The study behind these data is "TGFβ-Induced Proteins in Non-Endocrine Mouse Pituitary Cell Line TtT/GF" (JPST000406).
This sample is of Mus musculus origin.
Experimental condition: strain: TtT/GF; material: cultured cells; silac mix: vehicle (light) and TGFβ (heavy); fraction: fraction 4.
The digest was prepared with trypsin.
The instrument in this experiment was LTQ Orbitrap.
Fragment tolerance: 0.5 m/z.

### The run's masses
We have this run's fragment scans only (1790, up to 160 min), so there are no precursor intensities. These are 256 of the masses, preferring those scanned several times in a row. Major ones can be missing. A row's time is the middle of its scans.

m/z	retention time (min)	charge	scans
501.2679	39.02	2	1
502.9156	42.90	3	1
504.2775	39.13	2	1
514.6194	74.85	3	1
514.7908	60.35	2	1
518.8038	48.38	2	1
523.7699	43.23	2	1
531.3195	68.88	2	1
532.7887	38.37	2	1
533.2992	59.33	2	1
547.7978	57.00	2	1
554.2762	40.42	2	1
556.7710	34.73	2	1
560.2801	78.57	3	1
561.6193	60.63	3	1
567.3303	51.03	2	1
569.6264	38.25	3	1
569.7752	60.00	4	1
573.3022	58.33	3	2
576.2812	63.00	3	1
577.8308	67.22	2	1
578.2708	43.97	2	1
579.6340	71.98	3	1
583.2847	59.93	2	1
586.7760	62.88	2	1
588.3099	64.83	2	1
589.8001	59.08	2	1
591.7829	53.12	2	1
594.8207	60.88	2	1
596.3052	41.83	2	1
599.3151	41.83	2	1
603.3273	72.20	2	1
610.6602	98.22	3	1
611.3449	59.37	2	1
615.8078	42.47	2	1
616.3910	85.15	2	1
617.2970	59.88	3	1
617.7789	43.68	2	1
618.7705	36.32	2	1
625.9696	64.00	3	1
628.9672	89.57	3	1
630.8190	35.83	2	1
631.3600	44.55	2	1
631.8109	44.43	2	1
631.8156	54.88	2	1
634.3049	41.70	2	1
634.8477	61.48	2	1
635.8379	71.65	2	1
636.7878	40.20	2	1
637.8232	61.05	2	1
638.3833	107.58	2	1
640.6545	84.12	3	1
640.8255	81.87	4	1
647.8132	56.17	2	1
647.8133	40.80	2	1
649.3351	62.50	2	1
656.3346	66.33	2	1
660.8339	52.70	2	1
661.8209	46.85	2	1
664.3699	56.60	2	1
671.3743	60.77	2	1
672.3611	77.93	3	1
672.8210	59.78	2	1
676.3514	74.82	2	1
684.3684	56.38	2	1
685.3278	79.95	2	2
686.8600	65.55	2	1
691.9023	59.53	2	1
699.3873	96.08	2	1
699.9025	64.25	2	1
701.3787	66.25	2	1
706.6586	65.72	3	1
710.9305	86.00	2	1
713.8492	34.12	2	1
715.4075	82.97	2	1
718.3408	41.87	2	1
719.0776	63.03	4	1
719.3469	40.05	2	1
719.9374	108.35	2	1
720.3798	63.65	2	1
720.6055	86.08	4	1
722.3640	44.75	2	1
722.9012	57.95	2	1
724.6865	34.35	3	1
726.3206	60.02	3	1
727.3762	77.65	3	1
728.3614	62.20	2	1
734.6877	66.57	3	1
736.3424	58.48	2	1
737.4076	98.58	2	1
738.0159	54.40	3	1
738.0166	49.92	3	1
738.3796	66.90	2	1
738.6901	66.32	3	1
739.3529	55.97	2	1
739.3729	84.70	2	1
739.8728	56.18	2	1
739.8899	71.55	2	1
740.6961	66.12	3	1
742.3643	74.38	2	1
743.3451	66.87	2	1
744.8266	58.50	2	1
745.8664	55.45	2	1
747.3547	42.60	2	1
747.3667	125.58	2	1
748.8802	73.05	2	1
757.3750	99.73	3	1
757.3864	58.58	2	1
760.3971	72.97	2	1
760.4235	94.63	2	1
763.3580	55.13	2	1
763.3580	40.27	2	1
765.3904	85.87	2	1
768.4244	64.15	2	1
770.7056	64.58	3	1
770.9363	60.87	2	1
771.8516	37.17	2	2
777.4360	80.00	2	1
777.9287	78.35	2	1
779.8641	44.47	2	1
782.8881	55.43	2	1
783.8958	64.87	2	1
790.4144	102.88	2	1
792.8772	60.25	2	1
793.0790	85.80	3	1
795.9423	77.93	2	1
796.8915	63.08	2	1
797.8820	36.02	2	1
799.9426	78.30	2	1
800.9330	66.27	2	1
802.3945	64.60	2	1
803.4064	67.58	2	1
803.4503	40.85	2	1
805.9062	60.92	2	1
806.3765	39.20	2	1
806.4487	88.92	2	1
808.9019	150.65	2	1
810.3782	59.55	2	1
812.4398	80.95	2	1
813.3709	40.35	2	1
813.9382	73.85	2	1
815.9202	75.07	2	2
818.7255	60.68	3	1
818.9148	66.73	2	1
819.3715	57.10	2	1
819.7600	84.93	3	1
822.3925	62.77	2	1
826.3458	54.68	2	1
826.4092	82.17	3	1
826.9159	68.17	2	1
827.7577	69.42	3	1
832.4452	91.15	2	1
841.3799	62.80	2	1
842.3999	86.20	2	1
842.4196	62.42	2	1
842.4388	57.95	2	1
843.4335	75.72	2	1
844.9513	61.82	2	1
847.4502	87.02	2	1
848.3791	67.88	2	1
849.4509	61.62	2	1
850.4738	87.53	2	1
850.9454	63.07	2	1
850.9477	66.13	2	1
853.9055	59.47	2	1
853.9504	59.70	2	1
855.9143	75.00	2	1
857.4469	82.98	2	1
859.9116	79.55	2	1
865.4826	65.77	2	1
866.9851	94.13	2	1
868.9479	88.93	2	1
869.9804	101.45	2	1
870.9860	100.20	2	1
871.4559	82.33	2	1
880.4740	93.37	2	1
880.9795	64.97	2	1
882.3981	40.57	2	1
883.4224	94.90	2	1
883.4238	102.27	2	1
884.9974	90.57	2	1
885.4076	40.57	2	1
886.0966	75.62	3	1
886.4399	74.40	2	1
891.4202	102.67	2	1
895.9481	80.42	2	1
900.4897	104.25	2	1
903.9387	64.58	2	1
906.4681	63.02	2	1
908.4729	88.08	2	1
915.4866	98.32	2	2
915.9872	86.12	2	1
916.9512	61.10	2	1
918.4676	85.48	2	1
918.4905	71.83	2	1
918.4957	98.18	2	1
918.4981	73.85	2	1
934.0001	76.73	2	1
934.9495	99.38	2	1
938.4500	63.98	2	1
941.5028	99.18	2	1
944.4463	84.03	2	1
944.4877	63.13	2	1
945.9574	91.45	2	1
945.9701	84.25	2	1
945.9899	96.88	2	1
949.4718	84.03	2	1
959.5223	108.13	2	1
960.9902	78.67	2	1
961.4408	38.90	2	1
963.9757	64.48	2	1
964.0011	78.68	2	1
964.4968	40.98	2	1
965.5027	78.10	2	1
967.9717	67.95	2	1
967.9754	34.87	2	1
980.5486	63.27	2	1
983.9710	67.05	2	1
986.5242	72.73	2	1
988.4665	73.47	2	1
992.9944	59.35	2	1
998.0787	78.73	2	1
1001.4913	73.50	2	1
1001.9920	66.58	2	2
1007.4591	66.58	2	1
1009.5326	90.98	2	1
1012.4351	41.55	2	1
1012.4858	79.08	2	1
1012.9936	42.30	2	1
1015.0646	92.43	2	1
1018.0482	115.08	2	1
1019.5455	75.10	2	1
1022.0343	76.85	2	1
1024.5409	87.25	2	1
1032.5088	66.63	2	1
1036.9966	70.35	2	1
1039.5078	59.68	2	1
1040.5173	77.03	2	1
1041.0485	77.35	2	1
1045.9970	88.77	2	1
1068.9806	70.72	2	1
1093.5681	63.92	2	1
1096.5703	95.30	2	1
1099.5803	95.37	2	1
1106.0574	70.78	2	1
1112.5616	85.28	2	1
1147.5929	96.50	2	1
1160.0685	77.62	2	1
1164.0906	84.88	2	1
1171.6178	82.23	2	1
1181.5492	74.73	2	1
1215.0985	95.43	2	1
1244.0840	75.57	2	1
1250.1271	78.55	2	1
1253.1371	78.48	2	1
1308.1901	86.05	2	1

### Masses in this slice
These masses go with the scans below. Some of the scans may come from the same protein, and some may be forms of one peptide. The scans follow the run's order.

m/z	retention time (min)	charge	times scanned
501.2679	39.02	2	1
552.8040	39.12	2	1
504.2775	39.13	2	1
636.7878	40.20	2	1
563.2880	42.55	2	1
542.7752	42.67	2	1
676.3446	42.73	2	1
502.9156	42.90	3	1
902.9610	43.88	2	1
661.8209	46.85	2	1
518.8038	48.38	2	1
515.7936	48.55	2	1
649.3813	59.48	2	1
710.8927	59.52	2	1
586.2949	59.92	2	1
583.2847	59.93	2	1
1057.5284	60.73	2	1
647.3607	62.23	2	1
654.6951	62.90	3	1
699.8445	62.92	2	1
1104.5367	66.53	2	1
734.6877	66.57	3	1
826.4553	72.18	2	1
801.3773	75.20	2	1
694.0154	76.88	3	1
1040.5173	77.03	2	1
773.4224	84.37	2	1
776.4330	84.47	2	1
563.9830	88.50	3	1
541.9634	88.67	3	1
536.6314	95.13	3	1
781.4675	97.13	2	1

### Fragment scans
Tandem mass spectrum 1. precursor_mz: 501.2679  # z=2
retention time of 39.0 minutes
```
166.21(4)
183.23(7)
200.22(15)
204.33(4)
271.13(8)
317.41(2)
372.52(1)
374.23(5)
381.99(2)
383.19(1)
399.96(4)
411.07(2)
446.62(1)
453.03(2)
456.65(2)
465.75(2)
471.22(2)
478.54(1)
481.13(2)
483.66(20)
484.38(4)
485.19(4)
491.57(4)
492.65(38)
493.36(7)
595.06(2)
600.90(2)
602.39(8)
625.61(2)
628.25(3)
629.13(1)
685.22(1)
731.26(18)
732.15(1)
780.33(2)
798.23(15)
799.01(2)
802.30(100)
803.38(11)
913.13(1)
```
Best candidate: AQAEVEGLGK
Estimated confidence: secure, 99%
Source protein: Plectin (Plec, Q9QXS1)
Assignments:
- y2, 204.33
- y4, 374.23
- y6, 602.39
- y7, 731.26
- y8, 802.30
- y9 2+, 465.75
- b2, 200.22
- b3, 271.13
- b4, 399.96
- b6, 628.25
- b8, 798.23
- y5-H2O, 485.19
- b2-NH3, 183.23
- b8-H2O, 780.33
- a5, 471.22
- precursor-H2O 2+, 492.65
- b6 13C, 629.13
- y7 13C, 732.15
- y8 13C, 803.38

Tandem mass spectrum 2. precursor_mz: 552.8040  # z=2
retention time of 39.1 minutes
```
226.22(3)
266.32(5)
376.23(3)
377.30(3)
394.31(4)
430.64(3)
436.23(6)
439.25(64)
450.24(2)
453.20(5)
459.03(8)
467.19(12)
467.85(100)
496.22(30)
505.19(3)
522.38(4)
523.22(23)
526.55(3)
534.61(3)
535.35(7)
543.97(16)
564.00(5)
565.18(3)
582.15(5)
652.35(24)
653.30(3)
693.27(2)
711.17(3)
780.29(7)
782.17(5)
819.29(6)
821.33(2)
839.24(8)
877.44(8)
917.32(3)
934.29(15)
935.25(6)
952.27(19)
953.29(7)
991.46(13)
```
Best candidate: LGGPQEEQIK[+6.0201]
Estimated confidence: secure, 99%
Source protein: Transaldolase (Taldo1, Q93092)
Assignments:
- y2, 266.32
- y3, 394.31
- y4, 523.22
- y5, 652.35
- y6, 780.29
- y7, 877.44
- y7 2+, 439.25
- y8, 934.29
- y8 2+, 467.85
- y9, 991.46
- y9 2+, 496.22
- b5, 453.20
- b6, 582.15
- b7, 711.17
- b8, 839.24
- b9, 952.27
- y3-H2O, 376.23
- y4-H2O, 505.19
- y8-NH3, 917.32
- b5-NH3, 436.23
- b7-H2O, 693.27
- b8-H2O, 821.33
- precursor-H2O 2+, 543.97
- y5 13C, 653.30
- b9 13C, 953.29

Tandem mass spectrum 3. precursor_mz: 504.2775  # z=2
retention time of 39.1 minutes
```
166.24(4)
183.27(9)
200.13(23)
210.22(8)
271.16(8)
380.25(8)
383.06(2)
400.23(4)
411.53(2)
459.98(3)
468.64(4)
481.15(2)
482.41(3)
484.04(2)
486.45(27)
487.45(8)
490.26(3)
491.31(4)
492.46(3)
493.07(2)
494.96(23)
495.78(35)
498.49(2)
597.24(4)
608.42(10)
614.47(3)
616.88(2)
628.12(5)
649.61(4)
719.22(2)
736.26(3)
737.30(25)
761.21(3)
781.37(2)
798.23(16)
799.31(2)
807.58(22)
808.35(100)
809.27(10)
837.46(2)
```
Relative to scan 1, the neutral mass is about 6.02 Da heavier. Shared peaks include that scan's b2, b3, b4, b6 and b8. Shifted by that mass: scan 1's y2 to 210.22, y4 to 380.25, y6 to 608.42, y7 to 737.30, y8 to 808.35.
Best candidate: AQAEVEGLGK[+6.0201]
Estimated confidence: secure, 99%
Source protein: Plectin (Plec, Q9QXS1)
Assignments:
- y2, 210.22
- y4, 380.25
- y6, 608.42
- y7, 737.30
- y8, 808.35
- b2, 200.13
- b3, 271.16
- b4, 400.23
- b6, 628.12
- b8, 798.23
- y5-H2O, 491.31
- b2-NH3, 183.27
- b5-H2O, 481.15
- b5-NH3, 482.41
- b8-NH3, 781.37
- b9-H2O, 837.46
- b8 13C, 799.31
- y8 13C, 809.27

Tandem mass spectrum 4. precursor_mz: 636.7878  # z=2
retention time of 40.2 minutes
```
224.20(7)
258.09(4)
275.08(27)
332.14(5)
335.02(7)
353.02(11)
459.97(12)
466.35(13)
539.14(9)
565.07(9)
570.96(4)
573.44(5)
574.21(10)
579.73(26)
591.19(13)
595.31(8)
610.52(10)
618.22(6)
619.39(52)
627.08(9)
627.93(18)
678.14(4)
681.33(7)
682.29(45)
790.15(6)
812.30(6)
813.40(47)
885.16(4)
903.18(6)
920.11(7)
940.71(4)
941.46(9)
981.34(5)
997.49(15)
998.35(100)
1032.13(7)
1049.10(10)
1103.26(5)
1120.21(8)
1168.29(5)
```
Best candidate: NC[+57.0215]GQMSEIEAK[+6.0201]
Estimated confidence: secure, 99%
Source protein: Talin-1 (Tln1, P26039)
Assignments:
- y2, 224.20
- y3, 353.02
- y4, 466.35
- y5, 595.31
- y6, 682.29
- y7, 813.40
- y8, 941.46
- y9, 998.35
- y10 2+, 579.73
- b2, 275.08
- b3, 332.14
- b4, 459.97
- b5, 591.19
- b6, 678.14
- b8, 920.11
- b10, 1120.21
- y3-H2O, 335.02
- y9-NH3, 981.34
- b2-NH3, 258.09
- b5-NH3, 574.21
- b7-NH3, 790.15
- b8-NH3, 903.18
- b9-NH3, 1032.13
- b10-NH3, 1103.26
- precursor-H2O 2+, 627.93

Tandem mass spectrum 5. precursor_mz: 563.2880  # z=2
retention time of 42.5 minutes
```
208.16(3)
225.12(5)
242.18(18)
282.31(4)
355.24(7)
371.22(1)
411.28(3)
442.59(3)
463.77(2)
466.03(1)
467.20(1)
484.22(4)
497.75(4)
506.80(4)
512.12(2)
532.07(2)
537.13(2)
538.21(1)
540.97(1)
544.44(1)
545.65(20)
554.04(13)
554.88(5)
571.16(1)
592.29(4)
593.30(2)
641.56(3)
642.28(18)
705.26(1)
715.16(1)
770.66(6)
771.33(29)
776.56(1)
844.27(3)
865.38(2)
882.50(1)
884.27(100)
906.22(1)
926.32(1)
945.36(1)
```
Best candidate: LQLEAC[+57.0215]ETR[+6.0201]
Estimated confidence: secure, 99%
Source protein: Plectin (Plec, Q9QXS1)
Assignments:
- y2, 282.31
- y3, 411.28
- y5, 642.28
- y6, 771.33
- y7, 884.27
- y8 2+, 506.80
- b2, 242.18
- b3, 355.24
- b4, 484.22
- b7, 844.27
- y8-H2O 2+, 497.75
- b2-NH3, 225.12

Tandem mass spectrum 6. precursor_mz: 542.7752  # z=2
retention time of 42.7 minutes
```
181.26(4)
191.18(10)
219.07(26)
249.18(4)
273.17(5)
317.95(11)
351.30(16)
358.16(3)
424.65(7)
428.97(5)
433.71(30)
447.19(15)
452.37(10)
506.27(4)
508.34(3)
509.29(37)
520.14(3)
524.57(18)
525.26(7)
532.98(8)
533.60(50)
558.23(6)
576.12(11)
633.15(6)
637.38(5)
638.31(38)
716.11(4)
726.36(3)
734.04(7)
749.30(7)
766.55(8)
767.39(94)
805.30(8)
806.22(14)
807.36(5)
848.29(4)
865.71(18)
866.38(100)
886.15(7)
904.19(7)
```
Best candidate: SMVEEGTGLR[+6.0201]
Estimated confidence: secure, 99%
Source protein: Plectin (Plec, Q9QXS1)
Assignments:
- y1, 181.26
- y3, 351.30
- y4, 452.37
- y5, 509.29
- y6, 638.31
- y7, 767.39
- y8, 866.38
- y8 2+, 433.71
- b2, 219.07
- b3, 317.95
- b4, 447.19
- b5, 576.12
- b6, 633.15
- b9, 904.19
- y7-H2O, 749.30
- y8-H2O, 848.29
- b5-H2O, 558.23
- b7-H2O, 716.11
- a2, 191.18
- precursor-H2O 2+, 533.60

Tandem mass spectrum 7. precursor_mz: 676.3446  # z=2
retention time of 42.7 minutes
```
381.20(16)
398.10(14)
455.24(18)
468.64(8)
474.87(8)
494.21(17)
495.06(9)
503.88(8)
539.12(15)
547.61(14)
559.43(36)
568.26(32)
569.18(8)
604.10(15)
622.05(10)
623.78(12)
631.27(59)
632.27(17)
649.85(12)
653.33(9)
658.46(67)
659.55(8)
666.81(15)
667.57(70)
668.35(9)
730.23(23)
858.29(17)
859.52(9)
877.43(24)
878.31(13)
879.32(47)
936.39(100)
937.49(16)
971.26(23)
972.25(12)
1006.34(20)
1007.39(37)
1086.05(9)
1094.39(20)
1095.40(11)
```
Best candidate: SGLSAGPENGELSK[+6.0201]
Estimated confidence: secure, 99%
Source protein: Signal recognition particle receptor subunit alpha (Srpra, Q9DBG7)
Assignments:
- y5, 539.12
- y6, 653.33
- y8, 879.32
- y9, 936.39
- y9 2+, 468.64
- y10, 1007.39
- y11, 1094.39
- b5-H2O, 398.10
- precursor-H2O 2+, 667.57
- y9 13C, 937.49

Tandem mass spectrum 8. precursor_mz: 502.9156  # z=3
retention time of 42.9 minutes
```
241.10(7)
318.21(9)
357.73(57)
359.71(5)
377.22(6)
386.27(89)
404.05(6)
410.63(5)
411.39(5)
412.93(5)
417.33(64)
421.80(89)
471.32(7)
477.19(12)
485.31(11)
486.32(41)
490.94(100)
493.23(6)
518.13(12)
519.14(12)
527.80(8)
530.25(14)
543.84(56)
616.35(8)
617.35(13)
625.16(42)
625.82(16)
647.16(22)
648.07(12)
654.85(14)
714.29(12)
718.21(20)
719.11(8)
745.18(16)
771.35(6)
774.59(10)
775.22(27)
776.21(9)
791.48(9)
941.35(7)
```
Best candidate: QEYDEAGPSIVHR[+6.0201]
Estimated confidence: secure, 99%
Source protein: Actin, aortic smooth muscle (Acta2, P62737) (or a close relative)
Assignments:
- y2, 318.21
- y3, 417.33
- y4, 530.25
- y5, 617.35
- y6, 714.29
- y6 2+, 357.73
- y7, 771.35
- y7 2+, 386.27
- y8 2+, 421.80
- y9 2+, 486.32
- y10 2+, 543.84
- y11 2+, 625.16
- y7-H2O 2+, 377.22
- y8-H2O 2+, 412.93
- y9-H2O 2+, 477.19
- y11-H2O 2+, 616.35
- b2-NH3, 241.10
- b3-NH3, 404.05
- b4-H2O, 518.13
- b4-NH3, 519.14
- b5-H2O, 647.16
- b6-H2O, 718.21
- b6-H2O 2+, 359.71
- b7-H2O, 775.22
- b12-H2O 2+, 654.85
- b5-H2O 13C, 648.07
- b6-H2O 13C, 719.11
- b7-H2O 13C, 776.21

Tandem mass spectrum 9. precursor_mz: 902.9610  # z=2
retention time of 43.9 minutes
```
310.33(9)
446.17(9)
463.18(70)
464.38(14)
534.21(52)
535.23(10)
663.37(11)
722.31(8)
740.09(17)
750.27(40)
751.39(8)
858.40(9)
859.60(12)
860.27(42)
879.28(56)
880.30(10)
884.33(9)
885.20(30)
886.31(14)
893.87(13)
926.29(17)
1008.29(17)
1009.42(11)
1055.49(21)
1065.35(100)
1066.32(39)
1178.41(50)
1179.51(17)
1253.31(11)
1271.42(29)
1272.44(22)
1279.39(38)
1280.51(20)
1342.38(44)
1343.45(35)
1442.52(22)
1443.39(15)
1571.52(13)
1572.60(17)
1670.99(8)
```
Best candidate: K[+6.0201]VEYTLGEESEAPGQR[+6.0201]
Estimated confidence: secure, 99%
Source protein: Eukaryotic translation initiation factor 4 gamma 1 (Eif4g1, Q6NZJ6)
Assignments:
- y4, 463.18
- y5, 534.21
- y7, 750.27
- y8, 879.28
- y9, 1008.29
- y10, 1065.35
- y11, 1178.41
- y12, 1279.39
- y13, 1442.52
- y14, 1571.52
- b8, 926.29
- b9, 1055.49
- b11, 1271.42
- b12, 1342.38
- y4-NH3, 446.17
- b6-H2O, 722.31
- precursor-H2O 2+, 893.87
- y4 13C, 464.38
- y5 13C, 535.23
- y7 13C, 751.39
- y8 13C, 880.30
- y9 13C, 1009.42
- y10 13C, 1066.32
- y11 13C, 1179.51
- b11 13C, 1272.44
- y12 13C, 1280.51
- b12 13C, 1343.45
- y13 13C, 1443.39

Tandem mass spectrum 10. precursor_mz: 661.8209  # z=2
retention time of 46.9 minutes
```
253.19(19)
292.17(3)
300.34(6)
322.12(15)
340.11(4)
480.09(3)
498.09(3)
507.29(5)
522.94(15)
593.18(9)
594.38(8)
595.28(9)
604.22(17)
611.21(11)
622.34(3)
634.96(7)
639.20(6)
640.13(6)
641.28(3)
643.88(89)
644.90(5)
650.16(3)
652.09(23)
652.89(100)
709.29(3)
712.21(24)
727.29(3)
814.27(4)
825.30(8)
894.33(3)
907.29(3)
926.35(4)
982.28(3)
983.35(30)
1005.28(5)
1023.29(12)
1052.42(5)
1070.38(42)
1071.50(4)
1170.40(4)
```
Best candidate: DHSGTLGPEEFK[+6.0201]
Estimated confidence: secure, 99%
Source protein: Alpha-actinin-1 (Actn1, Q7TPR4)
Assignments:
- y6, 712.21
- y7, 825.30
- y8, 926.35
- y9, 983.35
- y10, 1070.38
- y11 2+, 604.22
- b3, 340.11
- b5, 498.09
- b6, 611.21
- b9, 894.33
- b10, 1023.29
- b11, 1170.40
- y10-H2O, 1052.42
- y11-H2O 2+, 595.28
- b3-H2O, 322.12
- b5-H2O, 480.09
- b6-H2O, 593.18
- b7-H2O, 650.16
- b10-H2O, 1005.28
- a7, 640.13
- precursor-H2O 2+, 652.89
- y10 13C, 1071.50

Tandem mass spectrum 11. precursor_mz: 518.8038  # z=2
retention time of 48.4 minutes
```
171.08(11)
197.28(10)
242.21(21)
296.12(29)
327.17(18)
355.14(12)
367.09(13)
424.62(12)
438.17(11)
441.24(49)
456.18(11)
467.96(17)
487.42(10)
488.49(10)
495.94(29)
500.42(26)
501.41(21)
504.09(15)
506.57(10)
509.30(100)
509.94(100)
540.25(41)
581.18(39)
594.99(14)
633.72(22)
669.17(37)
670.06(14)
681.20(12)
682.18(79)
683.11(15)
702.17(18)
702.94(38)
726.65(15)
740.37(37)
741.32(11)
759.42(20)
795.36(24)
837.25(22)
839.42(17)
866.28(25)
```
Best candidate: LGALTAEEVK[+6.0201]
Estimated confidence: secure, 99%
Source protein: KRR1 small subunit processome component homolog (Krr1, Q8BGA5)
Assignments:
- y5, 581.18
- y6, 682.18
- y7, 795.36
- b2, 171.08
- b3, 242.21
- b4, 355.14
- b5, 456.18
- b5-H2O, 438.17
- a4, 327.17
- y8 or b9-H2O, 866.28
- precursor-H2O 2+, 509.94
- y6 13C, 683.11

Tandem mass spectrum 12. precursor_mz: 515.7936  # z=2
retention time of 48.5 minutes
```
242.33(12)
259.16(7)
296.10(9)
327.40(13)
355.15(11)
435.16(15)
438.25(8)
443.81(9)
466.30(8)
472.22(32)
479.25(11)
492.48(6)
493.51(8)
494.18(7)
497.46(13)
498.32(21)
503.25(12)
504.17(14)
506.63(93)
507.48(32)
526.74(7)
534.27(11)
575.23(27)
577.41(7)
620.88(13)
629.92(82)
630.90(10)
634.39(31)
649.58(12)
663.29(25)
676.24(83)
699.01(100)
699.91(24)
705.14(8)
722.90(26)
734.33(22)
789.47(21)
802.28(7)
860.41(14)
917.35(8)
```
Relative to scan 11, this peptide measures about 6.02 Da lighter. Recurring here: scan 11's b4. Moved by the same mass: that scan's y5 to 575.23, y6 to 676.24, y7 to 789.47.
Best candidate: LGALTAEEVK
Estimated confidence: secure, 99%
Source protein: KRR1 small subunit processome component homolog (Krr1, Q8BGA5)
Assignments:
- y4, 504.17
- y5, 575.23
- y6, 676.24
- y7, 789.47
- y8, 860.41
- y9, 917.35
- b4, 355.15
- b5-H2O, 438.25
- precursor-H2O 2+, 506.63

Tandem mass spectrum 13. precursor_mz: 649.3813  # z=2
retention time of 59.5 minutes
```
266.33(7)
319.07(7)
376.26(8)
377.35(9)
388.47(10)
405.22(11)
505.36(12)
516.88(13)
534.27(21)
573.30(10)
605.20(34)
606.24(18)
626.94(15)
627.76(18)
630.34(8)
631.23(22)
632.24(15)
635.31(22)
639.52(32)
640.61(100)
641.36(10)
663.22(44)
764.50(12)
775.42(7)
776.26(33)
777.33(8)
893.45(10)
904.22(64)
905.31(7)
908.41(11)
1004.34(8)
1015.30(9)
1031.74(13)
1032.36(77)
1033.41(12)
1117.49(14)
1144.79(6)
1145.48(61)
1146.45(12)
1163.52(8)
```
Best candidate: R[+6.0201]LEEELQQLK[+6.0201]
Estimated confidence: secure, 99%
Source protein: Cytoskeleton-associated protein 4 (Ckap4, Q8BMK4)
Assignments:
- y2, 266.33
- y5, 635.31
- y6, 764.50
- y7, 893.45
- b3, 405.22
- b4, 534.27
- b5, 663.22
- b6, 776.26
- b7, 904.22
- b8, 1032.36
- b9, 1145.48
- b9 2+, 573.30
- y3-H2O, 376.26
- b8-NH3, 1015.30
- a3, 377.35
- y9-H2O or a9, 1117.49
- precursor-H2O 2+, 640.61
- b6 13C, 777.33
- b7 13C, 905.31
- b8 13C, 1033.41
- b9 13C, 1146.45

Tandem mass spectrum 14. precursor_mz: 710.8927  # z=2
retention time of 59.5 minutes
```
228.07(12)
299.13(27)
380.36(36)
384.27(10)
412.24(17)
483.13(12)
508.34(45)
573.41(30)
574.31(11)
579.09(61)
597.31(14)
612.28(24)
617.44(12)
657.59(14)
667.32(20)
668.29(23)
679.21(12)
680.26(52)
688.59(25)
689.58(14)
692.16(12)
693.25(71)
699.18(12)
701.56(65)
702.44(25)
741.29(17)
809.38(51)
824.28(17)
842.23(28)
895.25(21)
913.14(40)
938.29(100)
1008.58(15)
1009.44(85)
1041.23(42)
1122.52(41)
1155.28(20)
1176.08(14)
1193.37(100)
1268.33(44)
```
Best candidate: VQALAEETAQNLK[+6.0201]
Estimated confidence: secure, 99%
Source protein: Exocyst complex component 8 (Exoc8, Q6PGF7)
Assignments:
- y3, 380.36
- y4, 508.34
- y5, 579.09
- y6, 680.26
- y7, 809.38
- y8, 938.29
- y9, 1009.44
- y10, 1122.52
- y11, 1193.37
- y11 2+, 597.31
- b2, 228.07
- b3, 299.13
- b4, 412.24
- b5, 483.13
- b6, 612.28
- b7, 741.29
- b8, 842.23
- b9, 913.14
- b10, 1041.23
- b11, 1155.28
- b12, 1268.33
- b8-H2O, 824.28
- b9-H2O, 895.25
- a4, 384.27
- precursor-H2O 2+, 701.56

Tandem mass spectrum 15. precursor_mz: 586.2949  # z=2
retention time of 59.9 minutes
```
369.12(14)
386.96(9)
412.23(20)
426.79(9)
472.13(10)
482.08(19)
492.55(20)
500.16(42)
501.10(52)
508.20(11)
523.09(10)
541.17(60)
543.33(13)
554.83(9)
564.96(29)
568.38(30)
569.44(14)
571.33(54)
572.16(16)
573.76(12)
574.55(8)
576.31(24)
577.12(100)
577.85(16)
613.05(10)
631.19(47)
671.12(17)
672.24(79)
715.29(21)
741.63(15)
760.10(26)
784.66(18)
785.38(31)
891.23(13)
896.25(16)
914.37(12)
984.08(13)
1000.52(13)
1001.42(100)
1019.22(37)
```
Best candidate: AVSEIMEMQK[+6.0201]
Estimated confidence: secure, 99%
Source protein: Inhibitor of nuclear factor kappa-B kinase-interacting protein (Ikbip, Q9DBZ1)
Assignments:
- y3, 412.23
- y4, 541.17
- y5, 672.24
- y6, 785.38
- y7, 914.37
- y8, 1001.42
- y8 2+, 501.10
- b4, 386.96
- b5, 500.16
- b6, 631.19
- b8, 891.23
- b9, 1019.22
- b4-H2O, 369.12
- b5-H2O, 482.08
- a5, 472.13
- precursor-H2O 2+, 577.12

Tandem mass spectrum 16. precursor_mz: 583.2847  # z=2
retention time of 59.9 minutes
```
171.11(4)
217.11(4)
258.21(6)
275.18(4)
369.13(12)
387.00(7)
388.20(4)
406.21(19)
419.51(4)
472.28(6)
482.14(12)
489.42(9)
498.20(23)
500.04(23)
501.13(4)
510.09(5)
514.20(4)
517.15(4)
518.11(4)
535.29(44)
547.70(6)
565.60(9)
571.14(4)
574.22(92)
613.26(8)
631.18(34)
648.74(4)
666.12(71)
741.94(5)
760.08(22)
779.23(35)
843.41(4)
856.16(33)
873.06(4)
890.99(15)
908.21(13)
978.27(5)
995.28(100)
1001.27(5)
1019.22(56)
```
Compared with scan 15, the neutral mass is about 6.02 Da lighter. The peaks in common include that scan's b4, b5, b6, b8 and b9. Moved by the same mass: scan 15's y3 to 406.21, y4 to 535.29, y5 to 666.12, y6 to 779.23, y7 to 908.21.
Best candidate: AVSEIMEMQK
Estimated confidence: secure, 99%
Source protein: Inhibitor of nuclear factor kappa-B kinase-interacting protein (Ikbip, Q9DBZ1)
Assignments:
- y2, 275.18
- y3, 406.21
- y4, 535.29
- y5, 666.12
- y6, 779.23
- y7, 908.21
- y8, 995.28
- y8 2+, 498.20
- y9 2+, 547.70
- b2, 171.11
- b4, 387.00
- b5, 500.04
- b6, 631.18
- b7, 760.08
- b8, 890.99
- b9, 1019.22
- y4-H2O, 517.15
- y8-NH3, 978.27
- b4-H2O, 369.13
- b5-H2O, 482.14
- b6-H2O, 613.26
- b9-H2O, 1001.27
- precursor-H2O 2+, 574.22
- b5 13C, 501.13

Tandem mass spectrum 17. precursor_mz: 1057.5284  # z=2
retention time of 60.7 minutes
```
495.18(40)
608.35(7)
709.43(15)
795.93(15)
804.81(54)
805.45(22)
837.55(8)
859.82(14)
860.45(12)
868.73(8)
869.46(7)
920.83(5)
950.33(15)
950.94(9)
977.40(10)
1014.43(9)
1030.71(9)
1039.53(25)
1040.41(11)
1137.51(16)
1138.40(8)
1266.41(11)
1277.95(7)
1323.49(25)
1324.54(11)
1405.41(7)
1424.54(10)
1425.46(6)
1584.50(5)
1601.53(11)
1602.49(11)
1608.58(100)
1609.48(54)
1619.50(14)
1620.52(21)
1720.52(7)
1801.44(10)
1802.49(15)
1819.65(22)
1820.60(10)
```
Best candidate: ITYQPSTGEGNEQTITVGGR[+6.0201]
Estimated confidence: secure, 99%
Source protein: Collagen alpha-1(XII) chain (Col12a1, Q60847)
Assignments:
- y5, 495.18
- y6, 608.35
- y7, 709.43
- y8, 837.55
- y11, 1137.51
- y12, 1266.41
- y13, 1323.49
- y14, 1424.54
- y16, 1608.58
- y16 2+, 804.81
- y17 2+, 868.73
- y18 2+, 950.33
- b9, 977.40
- b13, 1405.41
- b15, 1619.50
- b16, 1720.52
- b17, 1819.65
- y16-H2O 2+, 795.93
- y17-H2O 2+, 859.82
- b15-H2O, 1601.53
- y11 13C, 1138.40
- y13 13C, 1324.54
- y14 13C, 1425.46
- b15-H2O 13C, 1602.49
- y16 13C, 1609.48
- b17 13C, 1820.60

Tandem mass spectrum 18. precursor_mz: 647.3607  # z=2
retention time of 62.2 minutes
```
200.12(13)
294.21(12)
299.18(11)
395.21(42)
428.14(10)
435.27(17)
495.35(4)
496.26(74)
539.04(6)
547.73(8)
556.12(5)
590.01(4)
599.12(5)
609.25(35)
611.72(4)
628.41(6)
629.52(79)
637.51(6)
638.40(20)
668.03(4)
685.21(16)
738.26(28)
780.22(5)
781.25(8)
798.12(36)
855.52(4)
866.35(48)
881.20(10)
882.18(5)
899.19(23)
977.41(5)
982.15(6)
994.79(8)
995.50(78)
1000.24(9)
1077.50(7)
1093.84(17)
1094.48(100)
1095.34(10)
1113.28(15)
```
Best candidate: AQVEQELTTLR[+6.0201]
Estimated confidence: secure, 99%
Source protein: Plectin (Plec, Q9QXS1)
Assignments:
- y2, 294.21
- y3, 395.21
- y4, 496.26
- y5, 609.25
- y6, 738.26
- y7, 866.35
- y8, 995.50
- y9, 1094.48
- y9 2+, 547.73
- y10 2+, 611.72
- b2, 200.12
- b3, 299.18
- b4, 428.14
- b5, 556.12
- b6, 685.21
- b7, 798.12
- b8, 899.19
- b9, 1000.24
- b10, 1113.28
- y8-H2O, 977.41
- y9-NH3, 1077.50
- b6-NH3, 668.03
- b7-H2O, 780.22
- b7-NH3, 781.25
- b8-H2O, 881.20
- precursor-H2O 2+, 638.40
- y9 13C, 1095.34

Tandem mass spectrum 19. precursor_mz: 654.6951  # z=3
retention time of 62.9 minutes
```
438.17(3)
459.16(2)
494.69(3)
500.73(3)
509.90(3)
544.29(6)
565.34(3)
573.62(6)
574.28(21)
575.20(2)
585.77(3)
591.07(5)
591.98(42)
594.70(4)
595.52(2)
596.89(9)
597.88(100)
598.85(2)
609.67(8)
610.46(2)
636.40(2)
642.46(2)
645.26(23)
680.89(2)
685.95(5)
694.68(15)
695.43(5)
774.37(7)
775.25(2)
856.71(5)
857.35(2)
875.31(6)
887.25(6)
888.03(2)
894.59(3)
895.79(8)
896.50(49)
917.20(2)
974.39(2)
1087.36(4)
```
Best candidate: VAPEEHPTLLTEAPLNPK[+6.0201]
Estimated confidence: probable, 90%
Source protein: Actin, aortic smooth muscle (Acta2, P62737) (or a close relative)
Assignments:
- y5, 574.28
- y6, 645.26
- y7, 774.37
- y8, 875.31
- y8 2+, 438.17
- y9 2+, 494.69
- y16 2+, 896.50
- y16 3+, 597.88
- b9, 974.39
- b10, 1087.36
- b10 2+, 544.29
- b11 2+, 594.70
- b13 2+, 694.68
- y4-H2O, 459.16
- y5 13C, 575.20
- y7 13C, 775.25

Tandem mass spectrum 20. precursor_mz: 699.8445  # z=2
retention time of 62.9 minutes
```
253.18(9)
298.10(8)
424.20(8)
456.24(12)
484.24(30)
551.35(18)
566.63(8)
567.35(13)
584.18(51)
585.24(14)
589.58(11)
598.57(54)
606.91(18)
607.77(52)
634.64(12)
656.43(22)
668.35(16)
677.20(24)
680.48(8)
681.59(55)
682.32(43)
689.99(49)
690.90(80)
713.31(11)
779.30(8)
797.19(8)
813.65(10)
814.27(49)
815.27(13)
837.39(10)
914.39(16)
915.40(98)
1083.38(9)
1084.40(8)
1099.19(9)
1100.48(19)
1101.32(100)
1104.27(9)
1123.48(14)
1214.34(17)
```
Best candidate: IAIWTTEC[+57.0215]ENR[+6.0201]
Estimated confidence: secure, 99%
Source protein: Eukaryotic translation initiation factor 4E (Eif4e, P63073)
Assignments:
- y3, 424.20
- y4, 584.18
- y5, 713.31
- y6, 814.27
- y7, 915.40
- y8, 1101.32
- y8 2+, 551.35
- y9, 1214.34
- y9 2+, 607.77
- b3, 298.10
- b4, 484.24
- b9, 1104.27
- y8-H2O, 1083.38
- b5-H2O, 567.35
- b6-H2O, 668.35
- a4, 456.24
- y6-NH3 or b7-H2O, 797.19
- precursor-H2O 2+, 690.90

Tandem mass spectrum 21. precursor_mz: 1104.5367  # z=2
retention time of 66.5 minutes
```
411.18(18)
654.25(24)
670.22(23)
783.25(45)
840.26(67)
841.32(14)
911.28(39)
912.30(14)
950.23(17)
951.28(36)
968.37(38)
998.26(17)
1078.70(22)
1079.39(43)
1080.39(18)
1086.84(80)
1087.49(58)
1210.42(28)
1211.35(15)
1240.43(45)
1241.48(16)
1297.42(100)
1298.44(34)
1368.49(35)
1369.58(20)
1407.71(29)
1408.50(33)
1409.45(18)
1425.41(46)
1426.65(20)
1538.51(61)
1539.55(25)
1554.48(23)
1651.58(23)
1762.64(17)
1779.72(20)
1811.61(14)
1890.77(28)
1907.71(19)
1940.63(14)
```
Best candidate: HYQQLLQSLEQGEQEESR[+6.0201]
Estimated confidence: secure, 99%
Source protein: Plectin (Plec, Q9QXS1)
Assignments:
- y5, 654.25
- y7, 840.26
- y8, 968.37
- y10, 1210.42
- y11, 1297.42
- y12, 1425.41
- y13, 1538.51
- y14, 1651.58
- y15, 1779.72
- y16, 1907.71
- b5, 670.22
- b7, 911.28
- b8, 998.26
- b10, 1240.43
- b11, 1368.49
- b13, 1554.48
- b15, 1811.61
- b16, 1940.63
- y8-H2O, 950.23
- y8-NH3, 951.28
- y15-NH3, 1762.64
- y16-NH3, 1890.77
- b3-H2O, 411.18
- y6 or b6, 783.25
- b12-NH3 or y12-NH3, 1408.50
- y7 13C, 841.32
- b7 13C, 912.30
- y10 13C, 1211.35
- b10 13C, 1241.48
- y11 13C, 1298.44
- b11 13C, 1369.58
- y13 13C, 1539.55

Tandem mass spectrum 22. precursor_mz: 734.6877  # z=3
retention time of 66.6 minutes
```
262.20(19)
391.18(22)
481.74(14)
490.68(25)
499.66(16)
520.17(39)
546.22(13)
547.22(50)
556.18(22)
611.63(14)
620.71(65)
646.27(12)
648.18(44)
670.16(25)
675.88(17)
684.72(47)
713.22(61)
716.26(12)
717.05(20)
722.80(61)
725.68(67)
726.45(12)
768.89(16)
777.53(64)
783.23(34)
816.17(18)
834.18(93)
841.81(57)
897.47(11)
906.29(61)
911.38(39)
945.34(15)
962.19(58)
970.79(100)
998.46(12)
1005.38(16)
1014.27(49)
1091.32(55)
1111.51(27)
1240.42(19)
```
Against scan 21, this peptide measures about 6.02 Da lighter. The peaks in common include that scan's b5, b7, b8 and b10. Shifted by that mass: that scan's y5 to 648.18, y7 to 834.18, y8 to 962.19.
Best candidate: HYQQLLQSLEQGEQEESR
Estimated confidence: secure, 99%
Source protein: Plectin (Plec, Q9QXS1)
Assignments:
- y2, 262.20
- y3, 391.18
- y4, 520.17
- y5, 648.18
- y7, 834.18
- y8, 962.19
- y8 2+, 481.74
- y9, 1091.32
- y9 2+, 546.22
- y11 2+, 646.27
- b5, 670.16
- b6, 783.23
- b7, 911.38
- b8, 998.46
- b8 2+, 499.66
- b9, 1111.51
- b9 2+, 556.18
- b10, 1240.42
- b10 2+, 620.71
- b11 2+, 684.72
- b12 2+, 713.22
- b14 2+, 841.81
- b15 2+, 906.29
- b16 2+, 970.79
- b17 2+, 1014.27
- y7-H2O, 816.17
- y8-NH3, 945.34
- b9-H2O 2+, 547.22
- b10-H2O 2+, 611.63
- b11-H2O 2+, 675.88
- b13-H2O 2+, 768.89
- b15-H2O 2+, 897.47
- b17-H2O 2+, 1005.38
- y6 or b13 2+, 777.53

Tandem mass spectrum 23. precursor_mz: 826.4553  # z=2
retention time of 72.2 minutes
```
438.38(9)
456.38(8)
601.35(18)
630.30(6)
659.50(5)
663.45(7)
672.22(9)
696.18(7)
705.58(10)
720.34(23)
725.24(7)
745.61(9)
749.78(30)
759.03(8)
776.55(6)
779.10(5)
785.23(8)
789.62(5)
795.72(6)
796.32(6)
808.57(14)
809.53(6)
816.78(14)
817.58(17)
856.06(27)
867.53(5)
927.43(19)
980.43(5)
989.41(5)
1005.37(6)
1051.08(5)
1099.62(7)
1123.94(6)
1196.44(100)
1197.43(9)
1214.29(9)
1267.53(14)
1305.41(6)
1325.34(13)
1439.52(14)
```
Best candidate: VINEPTAAALAYGLDK[+6.0201]
Estimated confidence: secure, 99%
Source protein: Stress-70 protein, mitochondrial (Hspa9, P38647)
Assignments:
- y4, 438.38
- y5, 601.35
- y6, 672.22
- y7, 785.23
- y8, 856.06
- y9, 927.43
- y11, 1099.62
- y12, 1196.44
- y13, 1325.34
- y13 2+, 663.45
- y14, 1439.52
- y14 2+, 720.34
- b7, 725.24
- b8, 796.32
- b9, 867.53
- b12, 1214.29
- b8-NH3, 779.10
- precursor-H2O 2+, 817.58

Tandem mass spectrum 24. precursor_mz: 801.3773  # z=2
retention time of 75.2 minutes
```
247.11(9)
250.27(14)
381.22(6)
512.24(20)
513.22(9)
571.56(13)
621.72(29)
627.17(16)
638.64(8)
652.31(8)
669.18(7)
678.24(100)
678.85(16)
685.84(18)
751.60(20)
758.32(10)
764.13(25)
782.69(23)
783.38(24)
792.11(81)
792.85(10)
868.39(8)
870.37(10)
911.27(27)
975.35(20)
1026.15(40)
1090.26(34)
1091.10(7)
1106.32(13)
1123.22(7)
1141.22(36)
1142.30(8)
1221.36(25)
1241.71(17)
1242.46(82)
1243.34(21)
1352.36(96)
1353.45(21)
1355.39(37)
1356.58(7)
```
Best candidate: VFITDDFHDMMPK[+6.0201]
Estimated confidence: secure, 99%
Source protein: Endoplasmin (Hsp90b1, P08113)
Assignments:
- y2, 250.27
- y3, 381.22
- y4, 512.24
- y5, 627.17
- y6, 764.13
- y7, 911.27
- y8, 1026.15
- y9, 1141.22
- y9 2+, 571.56
- y10, 1242.46
- y10 2+, 621.72
- y11, 1355.39
- y11 2+, 678.24
- y12 2+, 751.60
- b2, 247.11
- b8, 975.35
- b9, 1090.26
- b10, 1221.36
- b11, 1352.36
- y9-H2O, 1123.22
- y11-H2O 2+, 669.18
- precursor-H2O 2+, 792.11
- y4 13C, 513.22
- b9 13C, 1091.10
- y9 13C, 1142.30
- y10 13C, 1243.34
- b11 13C, 1353.45
- y11 13C, 1356.58

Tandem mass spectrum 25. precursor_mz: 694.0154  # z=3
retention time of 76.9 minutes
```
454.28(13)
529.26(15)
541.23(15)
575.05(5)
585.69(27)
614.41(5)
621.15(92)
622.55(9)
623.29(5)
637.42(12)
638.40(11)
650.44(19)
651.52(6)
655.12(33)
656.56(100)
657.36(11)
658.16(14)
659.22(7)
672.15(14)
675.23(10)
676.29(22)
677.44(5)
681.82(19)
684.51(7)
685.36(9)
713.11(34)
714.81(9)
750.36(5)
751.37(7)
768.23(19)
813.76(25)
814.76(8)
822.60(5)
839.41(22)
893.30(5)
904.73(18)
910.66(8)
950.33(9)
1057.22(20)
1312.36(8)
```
Best candidate: APGQLEC[+57.0215]ETAIAALNSC[+57.0215]LR[+6.0201]
Estimated confidence: probable, 90%
Source protein: Talin-1 (Tln1, P26039)
Assignments:
- y3, 454.28
- y4, 541.23
- y5, 655.12
- y6, 768.23
- y7, 839.41
- b10, 1057.22
- b10 2+, 529.26
- b11 2+, 585.69
- b12 2+, 621.15
- b13, 1312.36
- b13 2+, 656.56
- b14 2+, 713.11
- b16 2+, 813.76
- b18 2+, 950.33
- y6-H2O, 750.36
- y6-NH3, 751.37
- y8-NH3, 893.30

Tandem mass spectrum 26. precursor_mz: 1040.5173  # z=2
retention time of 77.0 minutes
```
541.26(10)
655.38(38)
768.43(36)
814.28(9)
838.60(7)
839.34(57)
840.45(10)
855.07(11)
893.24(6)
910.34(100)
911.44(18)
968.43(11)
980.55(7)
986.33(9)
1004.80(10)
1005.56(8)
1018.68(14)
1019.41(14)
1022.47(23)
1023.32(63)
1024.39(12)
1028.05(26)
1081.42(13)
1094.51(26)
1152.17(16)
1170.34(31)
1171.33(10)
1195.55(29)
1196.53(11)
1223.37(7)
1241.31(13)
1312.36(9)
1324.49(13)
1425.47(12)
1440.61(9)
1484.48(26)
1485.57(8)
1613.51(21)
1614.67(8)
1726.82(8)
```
The same neutral mass as scan 25, in a different charge state and at about the same time. The peaks in common include scan 25's b13, y4, y5, y6 and y7.
Best candidate: APGQLEC[+57.0215]ETAIAALNSC[+57.0215]LR[+6.0201]
Estimated confidence: secure, 99%
Source protein: Talin-1 (Tln1, P26039)
Assignments:
- y4, 541.26
- y5, 655.38
- y6, 768.43
- y7, 839.34
- y8, 910.34
- y9, 1023.32
- y10, 1094.51
- y11, 1195.55
- y12, 1324.49
- y13, 1484.48
- y14, 1613.51
- y15, 1726.82
- y18 2+, 1004.80
- b9, 986.33
- b11, 1170.34
- b12, 1241.31
- b13, 1312.36
- b14, 1425.47
- y8-NH3, 893.24
- b12-H2O, 1223.37
- y7 13C, 840.45
- y8 13C, 911.44
- y9 13C, 1024.39
- b11 13C, 1171.33
- y11 13C, 1196.53
- y13 13C, 1485.57
- y14 13C, 1614.67

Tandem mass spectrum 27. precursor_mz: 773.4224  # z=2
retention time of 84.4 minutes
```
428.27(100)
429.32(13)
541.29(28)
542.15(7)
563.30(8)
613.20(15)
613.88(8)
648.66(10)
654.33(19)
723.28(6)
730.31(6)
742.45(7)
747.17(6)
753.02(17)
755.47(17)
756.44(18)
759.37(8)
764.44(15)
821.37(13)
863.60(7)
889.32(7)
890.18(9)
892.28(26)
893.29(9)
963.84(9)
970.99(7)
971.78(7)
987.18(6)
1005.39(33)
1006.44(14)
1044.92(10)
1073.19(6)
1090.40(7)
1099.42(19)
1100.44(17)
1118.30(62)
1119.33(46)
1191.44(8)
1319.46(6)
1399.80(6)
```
Best candidate: FGLEGC[+57.0215]EVLIPALK
Estimated confidence: probable, 90%
Source protein: 2-oxoglutarate dehydrogenase complex component E1 (Ogdh, Q60597)
Assignments:
- y4, 428.27
- y5, 541.29
- y6, 654.33
- y10, 1099.42
- b8, 892.28
- b9, 1005.39
- b10, 1118.30
- b13, 1399.80
- a10, 1090.40
- precursor-H2O 2+, 764.44
- y4 13C, 429.32
- y5 13C, 542.15
- b8 13C, 893.29
- b9 13C, 1006.44
- b10 13C, 1119.33

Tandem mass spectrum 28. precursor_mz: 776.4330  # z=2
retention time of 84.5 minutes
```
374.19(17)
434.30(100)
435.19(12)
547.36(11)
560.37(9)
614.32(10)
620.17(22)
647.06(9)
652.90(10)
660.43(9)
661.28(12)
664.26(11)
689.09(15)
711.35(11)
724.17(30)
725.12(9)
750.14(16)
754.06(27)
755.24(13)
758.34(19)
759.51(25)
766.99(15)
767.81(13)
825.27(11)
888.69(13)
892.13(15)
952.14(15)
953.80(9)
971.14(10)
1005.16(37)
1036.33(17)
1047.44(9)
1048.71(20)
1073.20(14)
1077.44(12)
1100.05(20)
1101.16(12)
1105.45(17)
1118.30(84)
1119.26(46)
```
Compared with scan 27, this peptide measures about 6.02 Da heavier. Recurring here: that scan's b8, b9 and b10. Moved by the same mass: scan 27's y4 to 434.30, y5 to 547.36, y6 to 660.43, y10 to 1105.45.
Best candidate: FGLEGC[+57.0215]EVLIPALK[+6.0201]
Estimated confidence: secure, 99%
Source protein: 2-oxoglutarate dehydrogenase complex component E1 (Ogdh, Q60597)
Assignments:
- y4, 434.30
- y5, 547.36
- y6, 660.43
- y7, 759.51
- y8, 888.69
- y9, 1048.71
- y10, 1105.45
- b6, 664.26
- b8, 892.13
- b9, 1005.16
- b10, 1118.30
- y4 13C, 435.19
- b10 13C, 1119.26

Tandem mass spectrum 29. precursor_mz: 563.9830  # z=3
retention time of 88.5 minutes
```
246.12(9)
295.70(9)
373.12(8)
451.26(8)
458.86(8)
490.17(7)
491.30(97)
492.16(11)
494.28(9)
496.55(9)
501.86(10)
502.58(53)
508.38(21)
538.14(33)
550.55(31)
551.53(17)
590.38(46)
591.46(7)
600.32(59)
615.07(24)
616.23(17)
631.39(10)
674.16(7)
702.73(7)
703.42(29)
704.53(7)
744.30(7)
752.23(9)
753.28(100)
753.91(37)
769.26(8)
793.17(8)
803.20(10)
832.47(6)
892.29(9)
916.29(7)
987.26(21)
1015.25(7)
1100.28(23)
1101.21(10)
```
Best candidate: ALPFWNEEIVPQIK[+6.0201]
Estimated confidence: secure, 99%
Source protein: Phosphoglycerate mutase 1 (Pgam1, Q9DBJ1)
Assignments:
- y4, 491.30
- y4 2+, 246.12
- y5, 590.38
- y5 2+, 295.70
- y6, 703.42
- y7, 832.47
- y9 2+, 538.14
- y10 2+, 631.39
- y12 2+, 753.28
- b5, 615.07
- b8, 987.26
- b8 2+, 494.28
- b9, 1100.28
- b9 2+, 550.55
- b10 2+, 600.32
- b13 2+, 769.26
- y12-H2O 2+, 744.30
- y4 13C, 492.16
- y5 13C, 591.46
- y6 13C, 704.53
- b9 13C, 1101.21

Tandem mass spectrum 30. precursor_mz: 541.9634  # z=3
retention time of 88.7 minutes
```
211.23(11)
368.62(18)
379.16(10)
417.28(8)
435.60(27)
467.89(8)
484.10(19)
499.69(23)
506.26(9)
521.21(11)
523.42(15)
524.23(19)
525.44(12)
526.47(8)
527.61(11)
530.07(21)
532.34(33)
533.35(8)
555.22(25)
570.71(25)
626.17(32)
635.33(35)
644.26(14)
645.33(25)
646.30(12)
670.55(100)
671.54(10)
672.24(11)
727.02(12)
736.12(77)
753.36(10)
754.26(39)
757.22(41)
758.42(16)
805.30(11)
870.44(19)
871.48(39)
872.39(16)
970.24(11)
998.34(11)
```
Best candidate: VAGSVTELIQAAEAMK[+6.0201]
Estimated confidence: probable, 90%
Source protein: Talin-1 (Tln1, P26039)
Assignments:
- y4, 484.10
- y5, 555.22
- y6, 626.17
- y7, 754.26
- b7, 644.26
- b8, 757.22
- b8 2+, 379.16
- b9, 870.44
- b9 2+, 435.60
- b10, 998.34
- b10 2+, 499.69
- b12 2+, 570.71
- b13 2+, 635.33
- b14 2+, 670.55
- b15 2+, 736.12

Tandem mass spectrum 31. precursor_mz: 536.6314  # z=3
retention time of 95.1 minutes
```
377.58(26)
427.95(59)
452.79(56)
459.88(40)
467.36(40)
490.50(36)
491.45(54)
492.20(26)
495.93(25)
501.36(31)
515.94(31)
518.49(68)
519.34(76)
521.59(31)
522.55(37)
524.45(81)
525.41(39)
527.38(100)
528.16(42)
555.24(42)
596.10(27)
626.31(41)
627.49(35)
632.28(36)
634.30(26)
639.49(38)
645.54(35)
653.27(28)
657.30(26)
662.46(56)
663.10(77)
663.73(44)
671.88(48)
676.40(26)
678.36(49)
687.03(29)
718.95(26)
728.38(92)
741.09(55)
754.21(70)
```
Best candidate: VAGAVTELIQAAEAMK[+6.0201]
Estimated confidence: favoured, 80%
Competing matches: something else, outside chance, 20%
Source protein: Talin-2 (Tln2, Q71LX4), if the peptide is right
Assignments:
- y5, 555.24
- y6, 626.31
- y7, 754.21
- y7 2+, 377.58
- b9 2+, 427.95
- b11 2+, 527.38
- b14 2+, 663.10
- b15 2+, 728.38

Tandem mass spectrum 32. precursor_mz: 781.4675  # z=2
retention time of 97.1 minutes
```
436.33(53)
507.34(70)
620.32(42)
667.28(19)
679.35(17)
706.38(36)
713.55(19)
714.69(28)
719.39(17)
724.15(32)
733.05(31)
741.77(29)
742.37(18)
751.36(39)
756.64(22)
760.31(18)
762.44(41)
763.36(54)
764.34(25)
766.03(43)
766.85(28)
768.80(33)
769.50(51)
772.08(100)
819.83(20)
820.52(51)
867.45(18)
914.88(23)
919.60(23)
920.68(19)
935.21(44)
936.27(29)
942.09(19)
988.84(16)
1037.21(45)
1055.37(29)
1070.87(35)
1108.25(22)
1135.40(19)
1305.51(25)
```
Best candidate: LIAEESVSLLAAALR[+6.0201]
Estimated confidence: secure, 99%
Source protein: Monofunctional C1-tetrahydrofolate synthase, mitochondrial (Mthfd1l, Q3V3R1)
Assignments:
- y4, 436.33
- y5, 507.34
- y6, 620.32
- y8, 820.52
- y9, 919.60
- y11, 1135.40
- b7, 742.37
- b10, 1055.37
- precursor-H2O 2+, 772.08

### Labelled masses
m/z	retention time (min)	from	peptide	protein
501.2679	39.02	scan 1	AQAEVEGLGK	Plec
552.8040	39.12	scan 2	LGGPQEEQIK[+6.0201]	Taldo1
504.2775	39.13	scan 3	AQAEVEGLGK[+6.0201]	Plec
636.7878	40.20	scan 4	NC[+57.0215]GQMSEIEAK[+6.0201]	Tln1
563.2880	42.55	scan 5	LQLEAC[+57.0215]ETR[+6.0201]	Plec
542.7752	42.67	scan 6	SMVEEGTGLR[+6.0201]	Plec
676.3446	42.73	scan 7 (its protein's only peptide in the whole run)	SGLSAGPENGELSK[+6.0201]	Srpra (rests on one peptide)
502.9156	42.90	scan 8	QEYDEAGPSIVHR[+6.0201]	Acta2 (or a close relative)
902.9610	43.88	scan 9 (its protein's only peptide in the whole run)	K[+6.0201]VEYTLGEESEAPGQR[+6.0201]	Eif4g1 (rests on one peptide)
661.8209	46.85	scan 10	DHSGTLGPEEFK[+6.0201]	Actn1
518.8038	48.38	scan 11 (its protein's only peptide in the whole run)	LGALTAEEVK[+6.0201]	Krr1 (rests on one peptide)
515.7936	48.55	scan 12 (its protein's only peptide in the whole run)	LGALTAEEVK	Krr1 (rests on one peptide)
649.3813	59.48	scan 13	R[+6.0201]LEEELQQLK[+6.0201]	Ckap4
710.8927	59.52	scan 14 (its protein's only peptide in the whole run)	VQALAEETAQNLK[+6.0201]	Exoc8 (rests on one peptide)
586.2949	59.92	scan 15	AVSEIMEMQK[+6.0201]	Ikbip
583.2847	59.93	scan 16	AVSEIMEMQK	Ikbip
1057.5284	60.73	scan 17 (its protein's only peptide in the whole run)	ITYQPSTGEGNEQTITVGGR[+6.0201]	Col12a1 (rests on one peptide)
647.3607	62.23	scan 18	AQVEQELTTLR[+6.0201]	Plec
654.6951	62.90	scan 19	VAPEEHPTLLTEAPLNPK[+6.0201]	Acta2 (or a close relative)
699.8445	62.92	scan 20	IAIWTTEC[+57.0215]ENR[+6.0201]	Eif4e
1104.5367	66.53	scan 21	HYQQLLQSLEQGEQEESR[+6.0201]	Plec
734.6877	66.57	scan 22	HYQQLLQSLEQGEQEESR	Plec
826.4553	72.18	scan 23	VINEPTAAALAYGLDK[+6.0201]	Hspa9
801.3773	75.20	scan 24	VFITDDFHDMMPK[+6.0201]	Hsp90b1
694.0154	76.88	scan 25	APGQLEC[+57.0215]ETAIAALNSC[+57.0215]LR[+6.0201]	Tln1
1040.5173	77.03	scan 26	APGQLEC[+57.0215]ETAIAALNSC[+57.0215]LR[+6.0201]	Tln1
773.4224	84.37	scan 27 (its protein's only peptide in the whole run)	FGLEGC[+57.0215]EVLIPALK	Ogdh (rests on one peptide)
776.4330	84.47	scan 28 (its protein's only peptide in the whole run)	FGLEGC[+57.0215]EVLIPALK[+6.0201]	Ogdh (rests on one peptide)
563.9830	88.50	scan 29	ALPFWNEEIVPQIK[+6.0201]	Pgam1
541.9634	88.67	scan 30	VAGSVTELIQAAEAMK[+6.0201]	Tln1
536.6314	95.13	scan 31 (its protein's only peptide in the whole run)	VAGAVTELIQAAEAMK[+6.0201] (uncertain)	Tln2, if the peptide is right (rests on one peptide)
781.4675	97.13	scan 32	LIAEESVSLLAAALR[+6.0201]	Mthfd1l

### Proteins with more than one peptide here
- Scans 1, 3, 5, 6, 18, 21 and 22: 5 peptides of Plectin (Plec, Q9QXS1). These scans cover residues 1109-1126, 1139-1147, 1174-1183, 2327-2337 and 4597-4606 of its 4691 residues.
- Scans 4, 25, 26 and 30: 3 peptides of Talin-1 (Tln1, P26039). These scans cover residues 285-295, 1655-1673 and 2276-2291 of its 2541 residues.
- Scans 8 and 19: 2 peptides of Actin, aortic smooth muscle (Acta2, P62737). These scans cover residues 98-115 and 362-374 of its 377 residues. Each could also come from a close relative.